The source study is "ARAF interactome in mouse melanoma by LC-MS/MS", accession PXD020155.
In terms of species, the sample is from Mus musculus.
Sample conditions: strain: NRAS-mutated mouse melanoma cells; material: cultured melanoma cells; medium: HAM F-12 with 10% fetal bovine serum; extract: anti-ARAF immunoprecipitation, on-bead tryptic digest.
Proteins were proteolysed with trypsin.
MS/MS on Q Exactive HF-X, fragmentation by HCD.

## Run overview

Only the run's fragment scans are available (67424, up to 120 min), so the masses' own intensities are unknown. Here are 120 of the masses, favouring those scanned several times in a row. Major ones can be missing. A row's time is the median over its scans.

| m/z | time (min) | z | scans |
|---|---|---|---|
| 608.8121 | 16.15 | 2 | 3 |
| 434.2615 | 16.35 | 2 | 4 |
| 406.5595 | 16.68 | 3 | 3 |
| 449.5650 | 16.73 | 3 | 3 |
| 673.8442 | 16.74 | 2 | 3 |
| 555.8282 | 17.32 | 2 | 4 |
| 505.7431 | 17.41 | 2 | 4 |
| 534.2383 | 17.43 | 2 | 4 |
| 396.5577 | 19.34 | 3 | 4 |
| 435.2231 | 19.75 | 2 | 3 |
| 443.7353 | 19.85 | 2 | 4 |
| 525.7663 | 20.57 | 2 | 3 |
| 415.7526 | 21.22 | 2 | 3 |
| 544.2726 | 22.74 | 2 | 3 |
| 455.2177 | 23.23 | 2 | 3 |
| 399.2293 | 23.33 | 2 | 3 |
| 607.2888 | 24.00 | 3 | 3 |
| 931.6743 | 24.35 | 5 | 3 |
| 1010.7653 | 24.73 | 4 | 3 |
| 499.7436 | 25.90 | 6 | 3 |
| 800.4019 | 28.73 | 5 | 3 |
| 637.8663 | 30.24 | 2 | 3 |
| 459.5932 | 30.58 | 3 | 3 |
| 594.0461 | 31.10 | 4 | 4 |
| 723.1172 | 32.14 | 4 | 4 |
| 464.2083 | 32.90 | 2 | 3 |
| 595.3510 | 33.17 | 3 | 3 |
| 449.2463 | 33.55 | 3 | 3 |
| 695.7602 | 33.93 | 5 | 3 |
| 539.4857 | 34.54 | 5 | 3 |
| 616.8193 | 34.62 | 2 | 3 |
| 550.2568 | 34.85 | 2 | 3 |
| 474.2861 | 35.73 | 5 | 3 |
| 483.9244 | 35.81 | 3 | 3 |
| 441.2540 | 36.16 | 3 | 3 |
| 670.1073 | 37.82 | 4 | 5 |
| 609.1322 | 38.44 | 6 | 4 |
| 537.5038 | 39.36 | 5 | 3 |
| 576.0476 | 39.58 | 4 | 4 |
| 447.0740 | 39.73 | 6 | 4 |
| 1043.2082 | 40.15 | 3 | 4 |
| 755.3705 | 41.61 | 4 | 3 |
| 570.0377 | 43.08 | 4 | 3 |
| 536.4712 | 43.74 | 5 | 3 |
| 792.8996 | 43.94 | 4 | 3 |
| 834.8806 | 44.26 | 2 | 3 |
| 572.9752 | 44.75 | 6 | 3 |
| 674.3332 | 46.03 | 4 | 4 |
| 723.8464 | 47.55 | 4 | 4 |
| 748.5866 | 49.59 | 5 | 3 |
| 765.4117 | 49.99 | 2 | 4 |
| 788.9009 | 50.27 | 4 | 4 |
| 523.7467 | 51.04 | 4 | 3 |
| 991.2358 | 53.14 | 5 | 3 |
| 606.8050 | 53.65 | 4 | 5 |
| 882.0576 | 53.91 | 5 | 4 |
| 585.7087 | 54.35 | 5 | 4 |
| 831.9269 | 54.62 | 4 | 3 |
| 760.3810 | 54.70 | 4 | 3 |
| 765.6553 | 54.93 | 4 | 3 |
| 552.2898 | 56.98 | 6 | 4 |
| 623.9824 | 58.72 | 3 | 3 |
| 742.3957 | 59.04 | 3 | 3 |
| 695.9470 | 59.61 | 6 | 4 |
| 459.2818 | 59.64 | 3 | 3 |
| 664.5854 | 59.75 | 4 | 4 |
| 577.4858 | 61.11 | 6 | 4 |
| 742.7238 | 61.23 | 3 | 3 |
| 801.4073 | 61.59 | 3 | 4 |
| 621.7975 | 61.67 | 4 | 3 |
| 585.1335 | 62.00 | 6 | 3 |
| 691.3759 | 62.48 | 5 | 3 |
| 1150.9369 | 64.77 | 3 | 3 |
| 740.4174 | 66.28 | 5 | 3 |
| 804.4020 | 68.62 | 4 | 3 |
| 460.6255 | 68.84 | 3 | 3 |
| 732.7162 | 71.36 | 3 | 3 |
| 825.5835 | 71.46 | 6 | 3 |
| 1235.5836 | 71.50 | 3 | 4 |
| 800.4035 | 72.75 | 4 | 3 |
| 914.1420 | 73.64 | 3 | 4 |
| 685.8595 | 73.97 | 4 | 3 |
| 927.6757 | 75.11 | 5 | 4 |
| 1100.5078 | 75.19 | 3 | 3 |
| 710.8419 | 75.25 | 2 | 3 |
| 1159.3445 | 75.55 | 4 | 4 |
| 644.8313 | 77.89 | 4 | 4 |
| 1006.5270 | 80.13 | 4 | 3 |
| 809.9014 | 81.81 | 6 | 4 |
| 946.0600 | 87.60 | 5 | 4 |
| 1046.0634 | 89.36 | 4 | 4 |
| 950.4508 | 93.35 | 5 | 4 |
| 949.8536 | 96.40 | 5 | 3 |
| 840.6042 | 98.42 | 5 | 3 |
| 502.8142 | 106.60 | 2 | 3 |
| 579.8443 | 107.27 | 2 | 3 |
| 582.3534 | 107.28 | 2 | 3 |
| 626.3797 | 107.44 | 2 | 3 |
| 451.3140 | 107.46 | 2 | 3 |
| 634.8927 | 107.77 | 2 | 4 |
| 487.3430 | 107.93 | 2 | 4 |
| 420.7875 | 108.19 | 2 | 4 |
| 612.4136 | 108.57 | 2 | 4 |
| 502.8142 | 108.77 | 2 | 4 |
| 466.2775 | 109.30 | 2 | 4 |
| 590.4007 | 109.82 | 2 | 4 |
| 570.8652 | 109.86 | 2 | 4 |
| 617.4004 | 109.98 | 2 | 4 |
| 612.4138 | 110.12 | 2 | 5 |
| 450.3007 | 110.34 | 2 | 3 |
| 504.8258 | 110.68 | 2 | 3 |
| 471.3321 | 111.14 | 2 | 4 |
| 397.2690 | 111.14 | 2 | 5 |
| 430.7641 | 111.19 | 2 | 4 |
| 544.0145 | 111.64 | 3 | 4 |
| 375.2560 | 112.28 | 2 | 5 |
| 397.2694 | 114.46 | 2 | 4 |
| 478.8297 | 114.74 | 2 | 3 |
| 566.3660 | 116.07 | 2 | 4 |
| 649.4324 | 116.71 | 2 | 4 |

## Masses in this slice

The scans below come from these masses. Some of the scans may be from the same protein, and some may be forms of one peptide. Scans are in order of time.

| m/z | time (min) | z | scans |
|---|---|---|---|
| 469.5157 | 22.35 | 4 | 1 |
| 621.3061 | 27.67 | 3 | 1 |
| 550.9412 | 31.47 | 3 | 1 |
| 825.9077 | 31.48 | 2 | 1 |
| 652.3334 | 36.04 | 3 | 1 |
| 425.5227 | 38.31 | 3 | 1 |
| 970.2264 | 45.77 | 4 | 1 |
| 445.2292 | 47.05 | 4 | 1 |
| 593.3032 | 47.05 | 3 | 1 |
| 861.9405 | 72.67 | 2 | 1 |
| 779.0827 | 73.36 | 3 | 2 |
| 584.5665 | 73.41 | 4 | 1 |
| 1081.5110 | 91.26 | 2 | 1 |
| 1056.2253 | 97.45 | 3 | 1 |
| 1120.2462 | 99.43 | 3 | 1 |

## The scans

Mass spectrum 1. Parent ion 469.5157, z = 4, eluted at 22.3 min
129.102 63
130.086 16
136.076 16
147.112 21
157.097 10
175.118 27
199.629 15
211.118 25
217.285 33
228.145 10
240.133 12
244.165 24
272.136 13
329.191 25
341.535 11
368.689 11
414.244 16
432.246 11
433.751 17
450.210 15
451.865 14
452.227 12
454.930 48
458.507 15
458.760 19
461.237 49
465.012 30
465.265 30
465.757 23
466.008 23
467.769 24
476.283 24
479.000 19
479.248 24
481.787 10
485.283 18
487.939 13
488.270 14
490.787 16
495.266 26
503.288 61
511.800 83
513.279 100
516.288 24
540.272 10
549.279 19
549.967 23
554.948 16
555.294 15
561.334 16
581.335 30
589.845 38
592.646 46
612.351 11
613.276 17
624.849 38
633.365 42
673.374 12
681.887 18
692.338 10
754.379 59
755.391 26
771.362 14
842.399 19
Proposed sequence: ARTPSPSGVAAGRPRPAAR
Assignment confidence: 0.99
Competing matches: nothing close
Source protein: Protein-lysine 6-oxidase (Lox, P28301)
What each peak is: int GV-CO (129.10), int GV (157.10), y1 (175.12), b2-NH3 (211.12), b2 (228.15), int PAA (240.13), b3 (329.19), y10+++ (341.54), b8-H2O++ (368.69), y4 (414.24), y8-NH3++ (432.25), y14+++ (454.93), prec-H2O++++ (465.01), prec-NH3++++ (465.27), y9-NH3++ (467.77), y9++ (476.28), a5 (485.28), b15+++ (487.94), b15+++ 13C (488.27), b5-H2O (495.27), y10-NH3++ (503.29), y10++ (511.80), b5 (513.28), y16+++ (516.29), y17+++ (549.97), y11++ (561.33), y12-NH3++ (581.34), y12++ (589.85), y13-NH3++ (624.85), y13++ (633.37), y14-NH3++ (673.37), y14++ (681.89), b8 (754.38)

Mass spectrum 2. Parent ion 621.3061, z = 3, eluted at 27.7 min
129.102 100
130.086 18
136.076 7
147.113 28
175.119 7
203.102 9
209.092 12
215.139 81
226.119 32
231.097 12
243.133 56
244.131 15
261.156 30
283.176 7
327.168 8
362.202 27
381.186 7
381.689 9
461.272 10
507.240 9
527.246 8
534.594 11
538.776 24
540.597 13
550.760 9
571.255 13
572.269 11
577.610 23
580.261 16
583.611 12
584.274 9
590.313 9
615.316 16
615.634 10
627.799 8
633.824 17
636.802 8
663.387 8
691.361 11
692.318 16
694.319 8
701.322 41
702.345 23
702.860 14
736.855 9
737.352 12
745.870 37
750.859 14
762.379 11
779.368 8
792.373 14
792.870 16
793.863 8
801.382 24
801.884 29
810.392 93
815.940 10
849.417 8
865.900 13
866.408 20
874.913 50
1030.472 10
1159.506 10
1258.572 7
Proposed sequence: LEESHNRFSATEVTNK
Assignment confidence: 0.99
Competing matches: nothing close
Source protein: Cell cycle and apoptosis regulator protein 2 (Ccar2, Q8VDP4)
What each peak is: y1-H2O (129.10), y1-NH3 (130.09), y1 (147.11), int TE-CO (203.10), a2 (215.14), int TE (231.10), b2 (243.13), y2-NH3 (244.13), y2 (261.16), y3 (362.20), y4 (461.27), b8++ (507.24), y14+++ (540.60), b9++ (550.76), y15+++ (583.61), y5 (590.31), prec-NH3+++ (615.63), b11-H2O++ (627.80), y11++ (633.82), b11++ (636.80), y6 (691.36), b12-H2O++ (692.32), b12++ (701.32), y13-NH3++ (737.35), y13++ (745.87), b13++ (750.86), b14-H2O++ (792.37), b14-NH3++ (792.87), b14++ (801.38), y14-NH3++ (801.88), y14++ (810.39), y15-H2O++ (865.90), b7 (866.41), y15++ (874.91)

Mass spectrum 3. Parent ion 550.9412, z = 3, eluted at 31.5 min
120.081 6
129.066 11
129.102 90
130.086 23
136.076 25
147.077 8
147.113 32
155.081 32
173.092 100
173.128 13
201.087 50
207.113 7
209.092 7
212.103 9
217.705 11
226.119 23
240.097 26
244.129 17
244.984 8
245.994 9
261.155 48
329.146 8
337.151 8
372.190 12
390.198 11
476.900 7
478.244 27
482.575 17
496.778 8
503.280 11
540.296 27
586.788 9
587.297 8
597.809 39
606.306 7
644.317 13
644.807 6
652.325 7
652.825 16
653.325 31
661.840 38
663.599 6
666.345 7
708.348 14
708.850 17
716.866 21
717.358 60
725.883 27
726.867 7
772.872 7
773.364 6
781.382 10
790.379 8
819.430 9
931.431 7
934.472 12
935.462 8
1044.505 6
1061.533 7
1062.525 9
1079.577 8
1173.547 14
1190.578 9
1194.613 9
Proposed sequence: AEQQDSGRLYLENK
Assignment confidence: 0.99
Competing matches: nothing close
Source protein: Cell cycle and apoptosis regulator protein 2 (Ccar2, Q8VDP4)
What each peak is: y1-H2O (129.10), y1-NH3 (130.09), Imm-Y (136.08), y1 (147.11), a2 (173.09), b2 (201.09), y2-NH3 (244.13), y2 (261.16), b3 (329.15), y3-H2O (372.19), y3 (390.20), y8++ (496.78), y4 (503.28), y9++ (540.30), y10++ (597.81), y11-H2O++ (652.83), y11-NH3++ (653.33), y11++ (661.84), y5 (666.35), y12-H2O++ (716.87), y12-NH3++ (717.36), y13-H2O++ (781.38), y13++ (790.38), y9 (1079.58), y10 (1194.61)

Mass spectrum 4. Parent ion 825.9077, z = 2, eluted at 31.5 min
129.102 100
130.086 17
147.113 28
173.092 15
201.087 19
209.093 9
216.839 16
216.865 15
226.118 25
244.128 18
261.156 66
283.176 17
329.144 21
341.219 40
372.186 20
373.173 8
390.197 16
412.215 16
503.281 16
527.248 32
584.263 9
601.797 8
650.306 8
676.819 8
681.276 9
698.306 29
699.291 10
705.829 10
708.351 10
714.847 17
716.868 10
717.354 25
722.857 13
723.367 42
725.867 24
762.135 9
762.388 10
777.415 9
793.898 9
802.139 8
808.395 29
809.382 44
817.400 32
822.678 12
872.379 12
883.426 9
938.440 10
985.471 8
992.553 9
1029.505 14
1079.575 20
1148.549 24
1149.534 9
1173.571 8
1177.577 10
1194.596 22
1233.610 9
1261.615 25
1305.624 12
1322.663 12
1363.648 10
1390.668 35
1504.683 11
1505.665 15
The same neutral mass as scan 3, at another charge and at about the same time. The peaks in common include that scan's b2, b3, y1, y2, y3, y4, y9 and y10.
Proposed sequence: AEQQDSGRLYLENK
Assignment confidence: 0.99
Competing matches: nothing close
Source protein: Cell cycle and apoptosis regulator protein 2 (Ccar2, Q8VDP4)
What each peak is: y1-H2O (129.10), y1-NH3 (130.09), y1 (147.11), a2 (173.09), b2 (201.09), y2-NH3 (244.13), y2 (261.16), b3 (329.14), y3-H2O (372.19), y3-NH3 (373.17), y3 (390.20), y4 (503.28), y12-H2O++ (716.87), y12-NH3++ (717.35), y12++ (725.87), y6-NH3 (762.39), prec-NH3++ (817.40), b8 (872.38), b9 (985.47), y8 (992.55), y9 (1079.58), b10 (1148.55), y10-NH3 (1177.58), y10 (1194.60), b11 (1261.62), y11-NH3 (1305.62), y11 (1322.66), b12 (1390.67), b13 (1504.68)

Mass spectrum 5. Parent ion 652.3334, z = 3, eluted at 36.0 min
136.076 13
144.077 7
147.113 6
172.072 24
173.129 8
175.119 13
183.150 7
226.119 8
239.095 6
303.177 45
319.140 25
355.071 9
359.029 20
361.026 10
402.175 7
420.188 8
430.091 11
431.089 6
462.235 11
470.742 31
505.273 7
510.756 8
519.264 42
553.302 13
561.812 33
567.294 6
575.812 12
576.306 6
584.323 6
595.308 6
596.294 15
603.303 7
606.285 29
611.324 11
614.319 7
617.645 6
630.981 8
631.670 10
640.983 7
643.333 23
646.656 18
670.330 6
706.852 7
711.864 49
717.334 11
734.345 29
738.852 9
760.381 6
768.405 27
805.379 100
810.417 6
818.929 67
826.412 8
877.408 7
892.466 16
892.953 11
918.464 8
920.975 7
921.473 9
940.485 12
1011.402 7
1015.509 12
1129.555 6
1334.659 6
Proposed sequence: NGFTLHRNPIAQSTDGAR
Assignment confidence: 0.99
Competing matches: nothing close
Source protein: F-box/SPRY domain-containing protein 1 (Fbxo45, Q8K3B1)
What each peak is: a2 (144.08), b2 (172.07), y1 (175.12), y3 (303.18), b3 (319.14), b4-H2O (402.18), b4 (420.19), b8++ (470.74), b9-NH3++ (510.76), b9++ (519.26), b10-NH3++ (567.29), b10++ (575.81), y16+++ (595.31), y6 (606.29), b11++ (611.32), y17+++ (614.32), y12++ (643.33), prec-NH3+++ (646.66), b6 (670.33), y13++ (711.86), y7 (734.35), y14++ (768.41), y8 (805.38), y15-NH3++ (810.42), y15++ (818.93), y16++ (892.47), y9 (918.46), y17++ (920.98), y17++ 13C (921.47), b8 (940.49), y10 (1015.51), y11 (1129.56)

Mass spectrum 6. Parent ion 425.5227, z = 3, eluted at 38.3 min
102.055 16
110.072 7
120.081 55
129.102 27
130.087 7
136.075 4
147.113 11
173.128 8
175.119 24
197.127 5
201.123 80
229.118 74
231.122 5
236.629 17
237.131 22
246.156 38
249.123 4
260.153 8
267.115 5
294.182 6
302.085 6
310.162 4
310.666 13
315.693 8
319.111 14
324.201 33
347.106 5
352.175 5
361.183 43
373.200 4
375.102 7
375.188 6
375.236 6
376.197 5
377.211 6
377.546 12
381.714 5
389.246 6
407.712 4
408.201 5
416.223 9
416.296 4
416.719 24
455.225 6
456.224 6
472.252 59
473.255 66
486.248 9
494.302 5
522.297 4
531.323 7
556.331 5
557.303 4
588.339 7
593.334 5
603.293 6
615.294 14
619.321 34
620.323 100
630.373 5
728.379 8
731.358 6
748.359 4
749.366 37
Proposed sequence: no confident match

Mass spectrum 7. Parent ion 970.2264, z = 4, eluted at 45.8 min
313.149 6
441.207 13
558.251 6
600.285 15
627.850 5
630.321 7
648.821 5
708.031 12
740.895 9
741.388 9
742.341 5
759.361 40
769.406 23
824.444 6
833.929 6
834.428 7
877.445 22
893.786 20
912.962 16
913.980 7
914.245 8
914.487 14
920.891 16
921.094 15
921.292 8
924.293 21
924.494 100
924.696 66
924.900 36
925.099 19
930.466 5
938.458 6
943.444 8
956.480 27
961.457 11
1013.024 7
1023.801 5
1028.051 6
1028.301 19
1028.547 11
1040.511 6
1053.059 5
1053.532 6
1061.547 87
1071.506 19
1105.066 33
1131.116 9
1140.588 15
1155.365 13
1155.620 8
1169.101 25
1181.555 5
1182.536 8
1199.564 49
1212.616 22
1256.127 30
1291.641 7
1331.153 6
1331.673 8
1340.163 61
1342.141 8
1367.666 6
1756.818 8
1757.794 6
Proposed sequence: KANSTQEPSQQPASSGASPLSASEGPESPGSSRPAVAGLR
Assignment confidence: 0.99
Competing matches: nothing close
Source protein: a variant or close relative of PDZ and LIM domain protein 5 (Pdlim5, Q8CI51)
What each peak is: int PSQ (313.15), int PSQQ (441.21), b11++ (600.29), y13++ (627.85), b6 (630.32), b12++ (648.82), y22+++ (708.03), y15++ (740.90), b7-NH3 (742.34), b7 (759.36), y16++ (769.41), y17++ (833.93), y17++ 13C (834.43), y18++ (877.45), y29+++ (893.79), y19++ (912.96), b9 (943.44), y20++ (956.48), y21++ (1013.02), y33+++ (1040.51), y22++ (1061.55), b10 (1071.51), y23++ (1105.07), y24++ (1140.59), y25++ (1169.10), b11-H2O (1181.56), b11-NH3 (1182.54), b11 (1199.56), y26++ (1212.62), y27++ (1256.13), y28++ (1291.64), y29-H2O++ (1331.15), y29-NH3++ (1331.67), y29++ (1340.16), b13 (1367.67), b18 (1756.82)

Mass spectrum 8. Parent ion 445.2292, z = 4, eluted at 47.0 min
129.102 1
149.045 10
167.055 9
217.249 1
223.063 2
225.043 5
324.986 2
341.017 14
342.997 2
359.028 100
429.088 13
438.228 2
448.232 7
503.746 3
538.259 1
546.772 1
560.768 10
Proposed sequence: RDNRVAYMNPIAMAR
Assignment confidence: 0.90
Competing matches: nothing close
Source protein: Protein FAM133B (Fam133b, Q9CVI2)
What each peak is: b7++ (438.23), y4 (448.23), b8++ (503.75), b9++ (560.77)

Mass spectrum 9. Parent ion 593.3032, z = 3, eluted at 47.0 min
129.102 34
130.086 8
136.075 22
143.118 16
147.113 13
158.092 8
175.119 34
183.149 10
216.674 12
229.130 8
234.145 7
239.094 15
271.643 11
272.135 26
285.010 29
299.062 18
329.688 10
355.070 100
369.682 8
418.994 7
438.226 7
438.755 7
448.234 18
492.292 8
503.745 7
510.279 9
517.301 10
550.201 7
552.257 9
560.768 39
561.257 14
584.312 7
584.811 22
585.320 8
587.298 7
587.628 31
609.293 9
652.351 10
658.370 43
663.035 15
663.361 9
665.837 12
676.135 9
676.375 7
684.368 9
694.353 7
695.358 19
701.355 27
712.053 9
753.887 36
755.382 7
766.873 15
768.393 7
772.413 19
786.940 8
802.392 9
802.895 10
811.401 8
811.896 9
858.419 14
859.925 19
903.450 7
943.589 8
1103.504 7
The same neutral mass as scan 8, at another charge and at about the same time. The peaks in common include scan 8's b7++, b8++, b9++ and y4.
Proposed sequence: RDNRVAYMNPIAMAR
Assignment confidence: 0.99
Competing matches: nothing close
Source protein: Protein FAM133B (Fam133b, Q9CVI2)
What each peak is: Imm-Y (136.08), y1-NH3 (158.09), y1 (175.12), y2-NH3 (229.13), b4++ (271.64), b2 (272.14), y6++ (329.69), b7++ (438.23), y4 (448.23), b8++ (503.75), b9-NH3++ (552.26), b9++ (560.77), prec-H2O+++ (587.30), prec-NH3+++ (587.63), b10++ (609.29), y6 (658.37), b11++ (665.84), b6-NH3 (695.36), b12++ (701.36), y13++ (753.89), y7-NH3 (755.38), b13++ (766.87), y7 (772.41), b14++ (802.39), b14++ 13C (802.90), y14++ (811.40), y14++ 13C (811.90), b7-NH3 (858.42), y8 (903.45), b9-NH3 (1103.50)

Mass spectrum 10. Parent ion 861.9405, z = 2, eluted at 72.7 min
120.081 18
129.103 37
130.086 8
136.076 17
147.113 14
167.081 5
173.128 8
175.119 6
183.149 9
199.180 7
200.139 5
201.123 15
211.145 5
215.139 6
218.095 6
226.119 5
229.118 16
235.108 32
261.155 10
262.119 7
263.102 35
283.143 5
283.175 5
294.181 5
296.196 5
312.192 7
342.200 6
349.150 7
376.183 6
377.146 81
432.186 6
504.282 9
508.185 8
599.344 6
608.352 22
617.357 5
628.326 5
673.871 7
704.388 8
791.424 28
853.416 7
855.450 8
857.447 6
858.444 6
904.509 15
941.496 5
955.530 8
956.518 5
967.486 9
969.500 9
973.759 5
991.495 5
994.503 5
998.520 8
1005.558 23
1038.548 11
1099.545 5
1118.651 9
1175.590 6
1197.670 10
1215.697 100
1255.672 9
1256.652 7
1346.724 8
Proposed sequence: DFNMPLTISSLKDGGK
Assignment confidence: 0.99
Competing matches: nothing close
Source protein: PDZ and LIM domain protein 5 (Pdlim5, Q8CI51)
What each peak is: Imm-F (120.08), y1-H2O (129.10), y1-NH3 (130.09), y1 (147.11), int IS-CO (173.13), int PL-CO (183.15), int IS (201.12), int PL (211.15), int LT (215.14), a2 (235.11), y3 (261.16), int FN (262.12), b2 (263.10), int PLT-H2O (294.18), int PLT (312.19), a3 (349.15), y4 (376.18), b3 (377.15), y5 (504.28), b4 (508.19), y6-H2O (599.34), y12++ (608.35), y6 (617.36), y13++ (673.87), y7 (704.39), y8 (791.42), prec-NH3++ (853.42), y9 (904.51), y10 (1005.56), y11 (1118.65), y12-H2O (1197.67), y12 (1215.70), y13 (1346.72)

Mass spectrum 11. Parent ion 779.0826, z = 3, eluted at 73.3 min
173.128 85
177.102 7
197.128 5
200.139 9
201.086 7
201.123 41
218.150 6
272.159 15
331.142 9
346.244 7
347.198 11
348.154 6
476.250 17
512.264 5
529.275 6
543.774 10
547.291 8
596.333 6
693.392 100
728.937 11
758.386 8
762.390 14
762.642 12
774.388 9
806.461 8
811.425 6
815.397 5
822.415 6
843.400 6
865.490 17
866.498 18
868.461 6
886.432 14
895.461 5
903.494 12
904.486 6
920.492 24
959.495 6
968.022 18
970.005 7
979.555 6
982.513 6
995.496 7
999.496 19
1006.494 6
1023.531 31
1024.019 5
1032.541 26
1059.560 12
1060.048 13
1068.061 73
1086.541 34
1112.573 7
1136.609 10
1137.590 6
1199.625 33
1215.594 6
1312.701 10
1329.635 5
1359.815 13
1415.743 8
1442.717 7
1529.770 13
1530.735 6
Proposed sequence: SLAEEALRTDILCNLPSYKAK
Assignment confidence: 0.99
Competing matches: nothing close
Source protein: F-box/SPRY domain-containing protein 1 (Fbxo45, Q8K3B1)
What each peak is: a2 (173.13), y2-H2O (200.14), int AE (201.09), b2 (201.12), y2 (218.15), b3 (272.16), int LCN (331.14), y3 (346.24), y6++ (347.20), int PSY (348.15), int PSYK (476.25), y9++ (512.26), b10++ (543.77), y5 (596.33), y6 (693.39), y7 (806.46), y14++ (811.43), y16++ (903.49), y17-NH3++ (959.50), y17++ (968.02), b18++ (995.50), y9-NH3 (1006.49), y9 (1023.53), y18-NH3++ (1024.02), y18++ (1032.54), b19++ (1059.56), y19++ (1068.06), b10 (1086.54), y10 (1136.61), b11 (1199.63), b12 (1312.70), b13 (1415.74), b14 (1529.77)

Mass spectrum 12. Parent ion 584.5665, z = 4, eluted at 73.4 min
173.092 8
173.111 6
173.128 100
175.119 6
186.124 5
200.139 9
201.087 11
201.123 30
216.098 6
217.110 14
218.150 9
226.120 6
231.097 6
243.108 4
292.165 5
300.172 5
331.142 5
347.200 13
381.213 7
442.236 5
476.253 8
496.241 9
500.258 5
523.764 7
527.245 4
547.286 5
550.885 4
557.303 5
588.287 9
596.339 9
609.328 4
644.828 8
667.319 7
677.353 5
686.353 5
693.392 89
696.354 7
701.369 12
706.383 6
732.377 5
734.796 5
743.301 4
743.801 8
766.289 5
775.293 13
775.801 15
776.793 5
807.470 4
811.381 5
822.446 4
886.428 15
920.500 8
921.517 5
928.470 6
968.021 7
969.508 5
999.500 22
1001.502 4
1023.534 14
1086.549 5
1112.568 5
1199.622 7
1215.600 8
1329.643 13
The same neutral mass as scan 11, in a different charge state and at about the same time. The peaks in common include scan 11's b10, b11, y2, y5, y6, y6++, y9 and y17++.
Proposed sequence: SLAEEALRTDILCNLPSYKAK
Assignment confidence: 0.90
Competing matches: nothing close
Source protein: F-box/SPRY domain-containing protein 1 (Fbxo45, Q8K3B1)
What each peak is: int AE-CO (173.09), a2 (173.13), y2-H2O (200.14), int AE (201.09), b2 (201.12), y2 (218.15), int YK (292.17), int LCN (331.14), y6++ (347.20), int PSYK (476.25), int PSYKA (547.29), y5 (596.34), y6 (693.39), b7-H2O (696.35), y17++ (968.02), y9 (1023.53), b10 (1086.55), b11 (1199.62)

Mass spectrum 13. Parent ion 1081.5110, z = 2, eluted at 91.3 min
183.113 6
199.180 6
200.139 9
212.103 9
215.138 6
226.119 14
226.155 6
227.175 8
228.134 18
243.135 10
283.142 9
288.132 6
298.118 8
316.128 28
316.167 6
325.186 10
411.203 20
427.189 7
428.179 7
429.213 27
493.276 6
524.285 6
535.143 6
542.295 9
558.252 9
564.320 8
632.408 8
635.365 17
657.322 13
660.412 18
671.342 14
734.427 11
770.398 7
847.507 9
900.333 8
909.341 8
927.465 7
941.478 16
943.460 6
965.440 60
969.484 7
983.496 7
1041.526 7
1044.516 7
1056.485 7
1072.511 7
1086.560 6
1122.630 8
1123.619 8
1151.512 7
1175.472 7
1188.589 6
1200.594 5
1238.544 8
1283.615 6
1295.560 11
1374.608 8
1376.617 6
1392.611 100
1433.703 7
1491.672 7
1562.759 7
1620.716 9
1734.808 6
Proposed sequence: EWLIEVPGSADPMEDQFAK
Assignment confidence: 0.99
Competing matches: nothing close
Source protein: Ribosome biogenesis regulatory protein homolog (Rrs1, Q9CYH6)
What each peak is: int LI-CO (199.18), y2-H2O (200.14), int IE-CO (215.14), int LI (227.18), int IE (243.14), a2 (288.13), b2-H2O (298.12), b2 (316.13), b3-H2O (411.20), int PGSAD (428.18), b3 (429.21), y4 (493.28), b4-H2O (524.29), b4 (542.30), b5 (671.34), b6 (770.40), y8 (965.44), prec-H2O++ (1072.51), y10 (1151.51), y11 (1238.54), y12 (1295.56), y13-H2O (1374.61), y13 (1392.61), y14 (1491.67), y15 (1620.72)

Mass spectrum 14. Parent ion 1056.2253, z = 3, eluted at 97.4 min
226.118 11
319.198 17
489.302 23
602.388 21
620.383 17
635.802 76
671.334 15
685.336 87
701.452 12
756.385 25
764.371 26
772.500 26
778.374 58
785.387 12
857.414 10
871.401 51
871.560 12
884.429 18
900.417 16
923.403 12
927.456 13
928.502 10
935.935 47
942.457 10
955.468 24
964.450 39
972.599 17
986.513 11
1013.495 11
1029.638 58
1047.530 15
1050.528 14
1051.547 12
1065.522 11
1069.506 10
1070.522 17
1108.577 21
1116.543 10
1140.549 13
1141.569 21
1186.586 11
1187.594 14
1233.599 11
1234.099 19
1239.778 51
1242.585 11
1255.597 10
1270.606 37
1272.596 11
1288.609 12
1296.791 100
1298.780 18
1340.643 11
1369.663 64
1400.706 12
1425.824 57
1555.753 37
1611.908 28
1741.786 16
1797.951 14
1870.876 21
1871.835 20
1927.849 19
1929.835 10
Proposed sequence: IGFSEGRHAWEVWWEGPLGTVAVIGIATK
Assignment confidence: 0.99
Competing matches: nothing close
Source protein: F-box/SPRY domain-containing protein 1 (Fbxo45, Q8K3B1)
What each peak is: y3 (319.20), y5 (489.30), y6 (602.39), y13++ (620.38), b11++ (635.80), b12++ (685.34), y7 (701.45), y8 (772.50), b13++ (778.37), b14++ (871.40), y9 (871.56), b8 (884.43), b15++ (935.94), b9 (955.47), b16++ (964.45), y10 (972.60), y11 (1029.64), prec-NH3+++ (1050.53), b18++ (1069.51), b10 (1141.57), b22++ (1233.60), b22++ 13C (1234.10), y13 (1239.78), b11 (1270.61), y14 (1296.79), b12 (1369.66), y15 (1425.82), b13 (1555.75), y16 (1611.91), b15 (1870.88), b16 (1927.85)

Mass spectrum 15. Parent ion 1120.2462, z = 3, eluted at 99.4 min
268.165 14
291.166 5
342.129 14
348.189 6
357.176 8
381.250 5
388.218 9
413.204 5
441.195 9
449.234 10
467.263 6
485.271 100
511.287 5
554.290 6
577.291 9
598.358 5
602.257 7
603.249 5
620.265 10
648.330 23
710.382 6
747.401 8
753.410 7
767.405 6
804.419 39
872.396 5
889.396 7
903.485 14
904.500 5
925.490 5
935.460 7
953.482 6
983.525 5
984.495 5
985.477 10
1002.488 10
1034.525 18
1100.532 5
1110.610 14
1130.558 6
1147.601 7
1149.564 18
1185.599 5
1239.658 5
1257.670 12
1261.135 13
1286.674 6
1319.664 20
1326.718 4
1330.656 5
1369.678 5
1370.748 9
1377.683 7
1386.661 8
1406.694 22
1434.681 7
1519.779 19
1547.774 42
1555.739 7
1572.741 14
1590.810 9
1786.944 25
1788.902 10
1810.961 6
Proposed sequence: SLQYSRAEVLDDGLPEDVLFGNLDLLPPSGK selected as M+1
Assignment confidence: 0.90
Competing matches: nothing close
Source protein: Cell cycle and apoptosis regulator protein 2 (Ccar2, Q8VDP4)
What each peak is: int GLP (268.17), y3 (291.17), int PED (342.13), y4 (388.22), int PEDV (441.20), y5-H2O (467.26), y5 (485.27), y6 (598.36), b8 (935.46), b18-H2O++ (985.48), b9 (1034.53), y11 (1110.61), b10 (1147.60), y12-H2O (1239.66), y12 (1257.67), y13 (1370.75), b12 (1377.68), a13 (1406.69), b13 (1434.68), a14 (1519.78), b14 (1547.77), y17 (1810.96)

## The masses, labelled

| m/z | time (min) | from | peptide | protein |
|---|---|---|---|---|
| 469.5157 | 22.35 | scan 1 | ARTPSPSGVAAGRPRPAAR | Lox |
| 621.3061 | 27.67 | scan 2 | LEESHNRFSATEVTNK | Ccar2 |
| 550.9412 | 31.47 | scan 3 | AEQQDSGRLYLENK | Ccar2 |
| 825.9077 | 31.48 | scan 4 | AEQQDSGRLYLENK | Ccar2 |
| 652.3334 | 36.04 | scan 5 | NGFTLHRNPIAQSTDGAR | Fbxo45 |
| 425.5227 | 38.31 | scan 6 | unknown | - |
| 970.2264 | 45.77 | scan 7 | KANSTQEPSQQPASSGASPLSASEGPESPGSSRPAVAGLR | a variant or close relative of Pdlim5 |
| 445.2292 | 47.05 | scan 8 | RDNRVAYMNPIAMAR | Fam133b |
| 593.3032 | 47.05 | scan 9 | RDNRVAYMNPIAMAR | Fam133b |
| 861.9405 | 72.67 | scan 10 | DFNMPLTISSLKDGGK | Pdlim5 |
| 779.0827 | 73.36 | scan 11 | SLAEEALRTDILCNLPSYKAK | Fbxo45 |
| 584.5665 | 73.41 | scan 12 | SLAEEALRTDILCNLPSYKAK | Fbxo45 |
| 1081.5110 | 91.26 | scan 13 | EWLIEVPGSADPMEDQFAK | Rrs1 |
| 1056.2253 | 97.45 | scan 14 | IGFSEGRHAWEVWWEGPLGTVAVIGIATK | Fbxo45 |
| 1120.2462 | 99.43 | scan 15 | SLQYSRAEVLDDGLPEDVLFGNLDLLPPSGK selected as M+1 | Ccar2 |

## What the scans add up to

- Scans 2, 3, 4 and 15: 3 peptides of Cell cycle and apoptosis regulator protein 2 (Ccar2, Q8VDP4). These scans cover residues 757-787, 818-831 and 839-854 of its 922 residues.
- Scans 5, 11, 12 and 14: 3 peptides of F-box/SPRY domain-containing protein 1 (Fbxo45, Q8K3B1). These scans cover residues 86-106, 128-145 and 148-176 of its 286 residues.
- Scans 7 and 10: 2 peptides of PDZ and LIM domain protein 5 (Pdlim5, Q8CI51) or of its close relatives.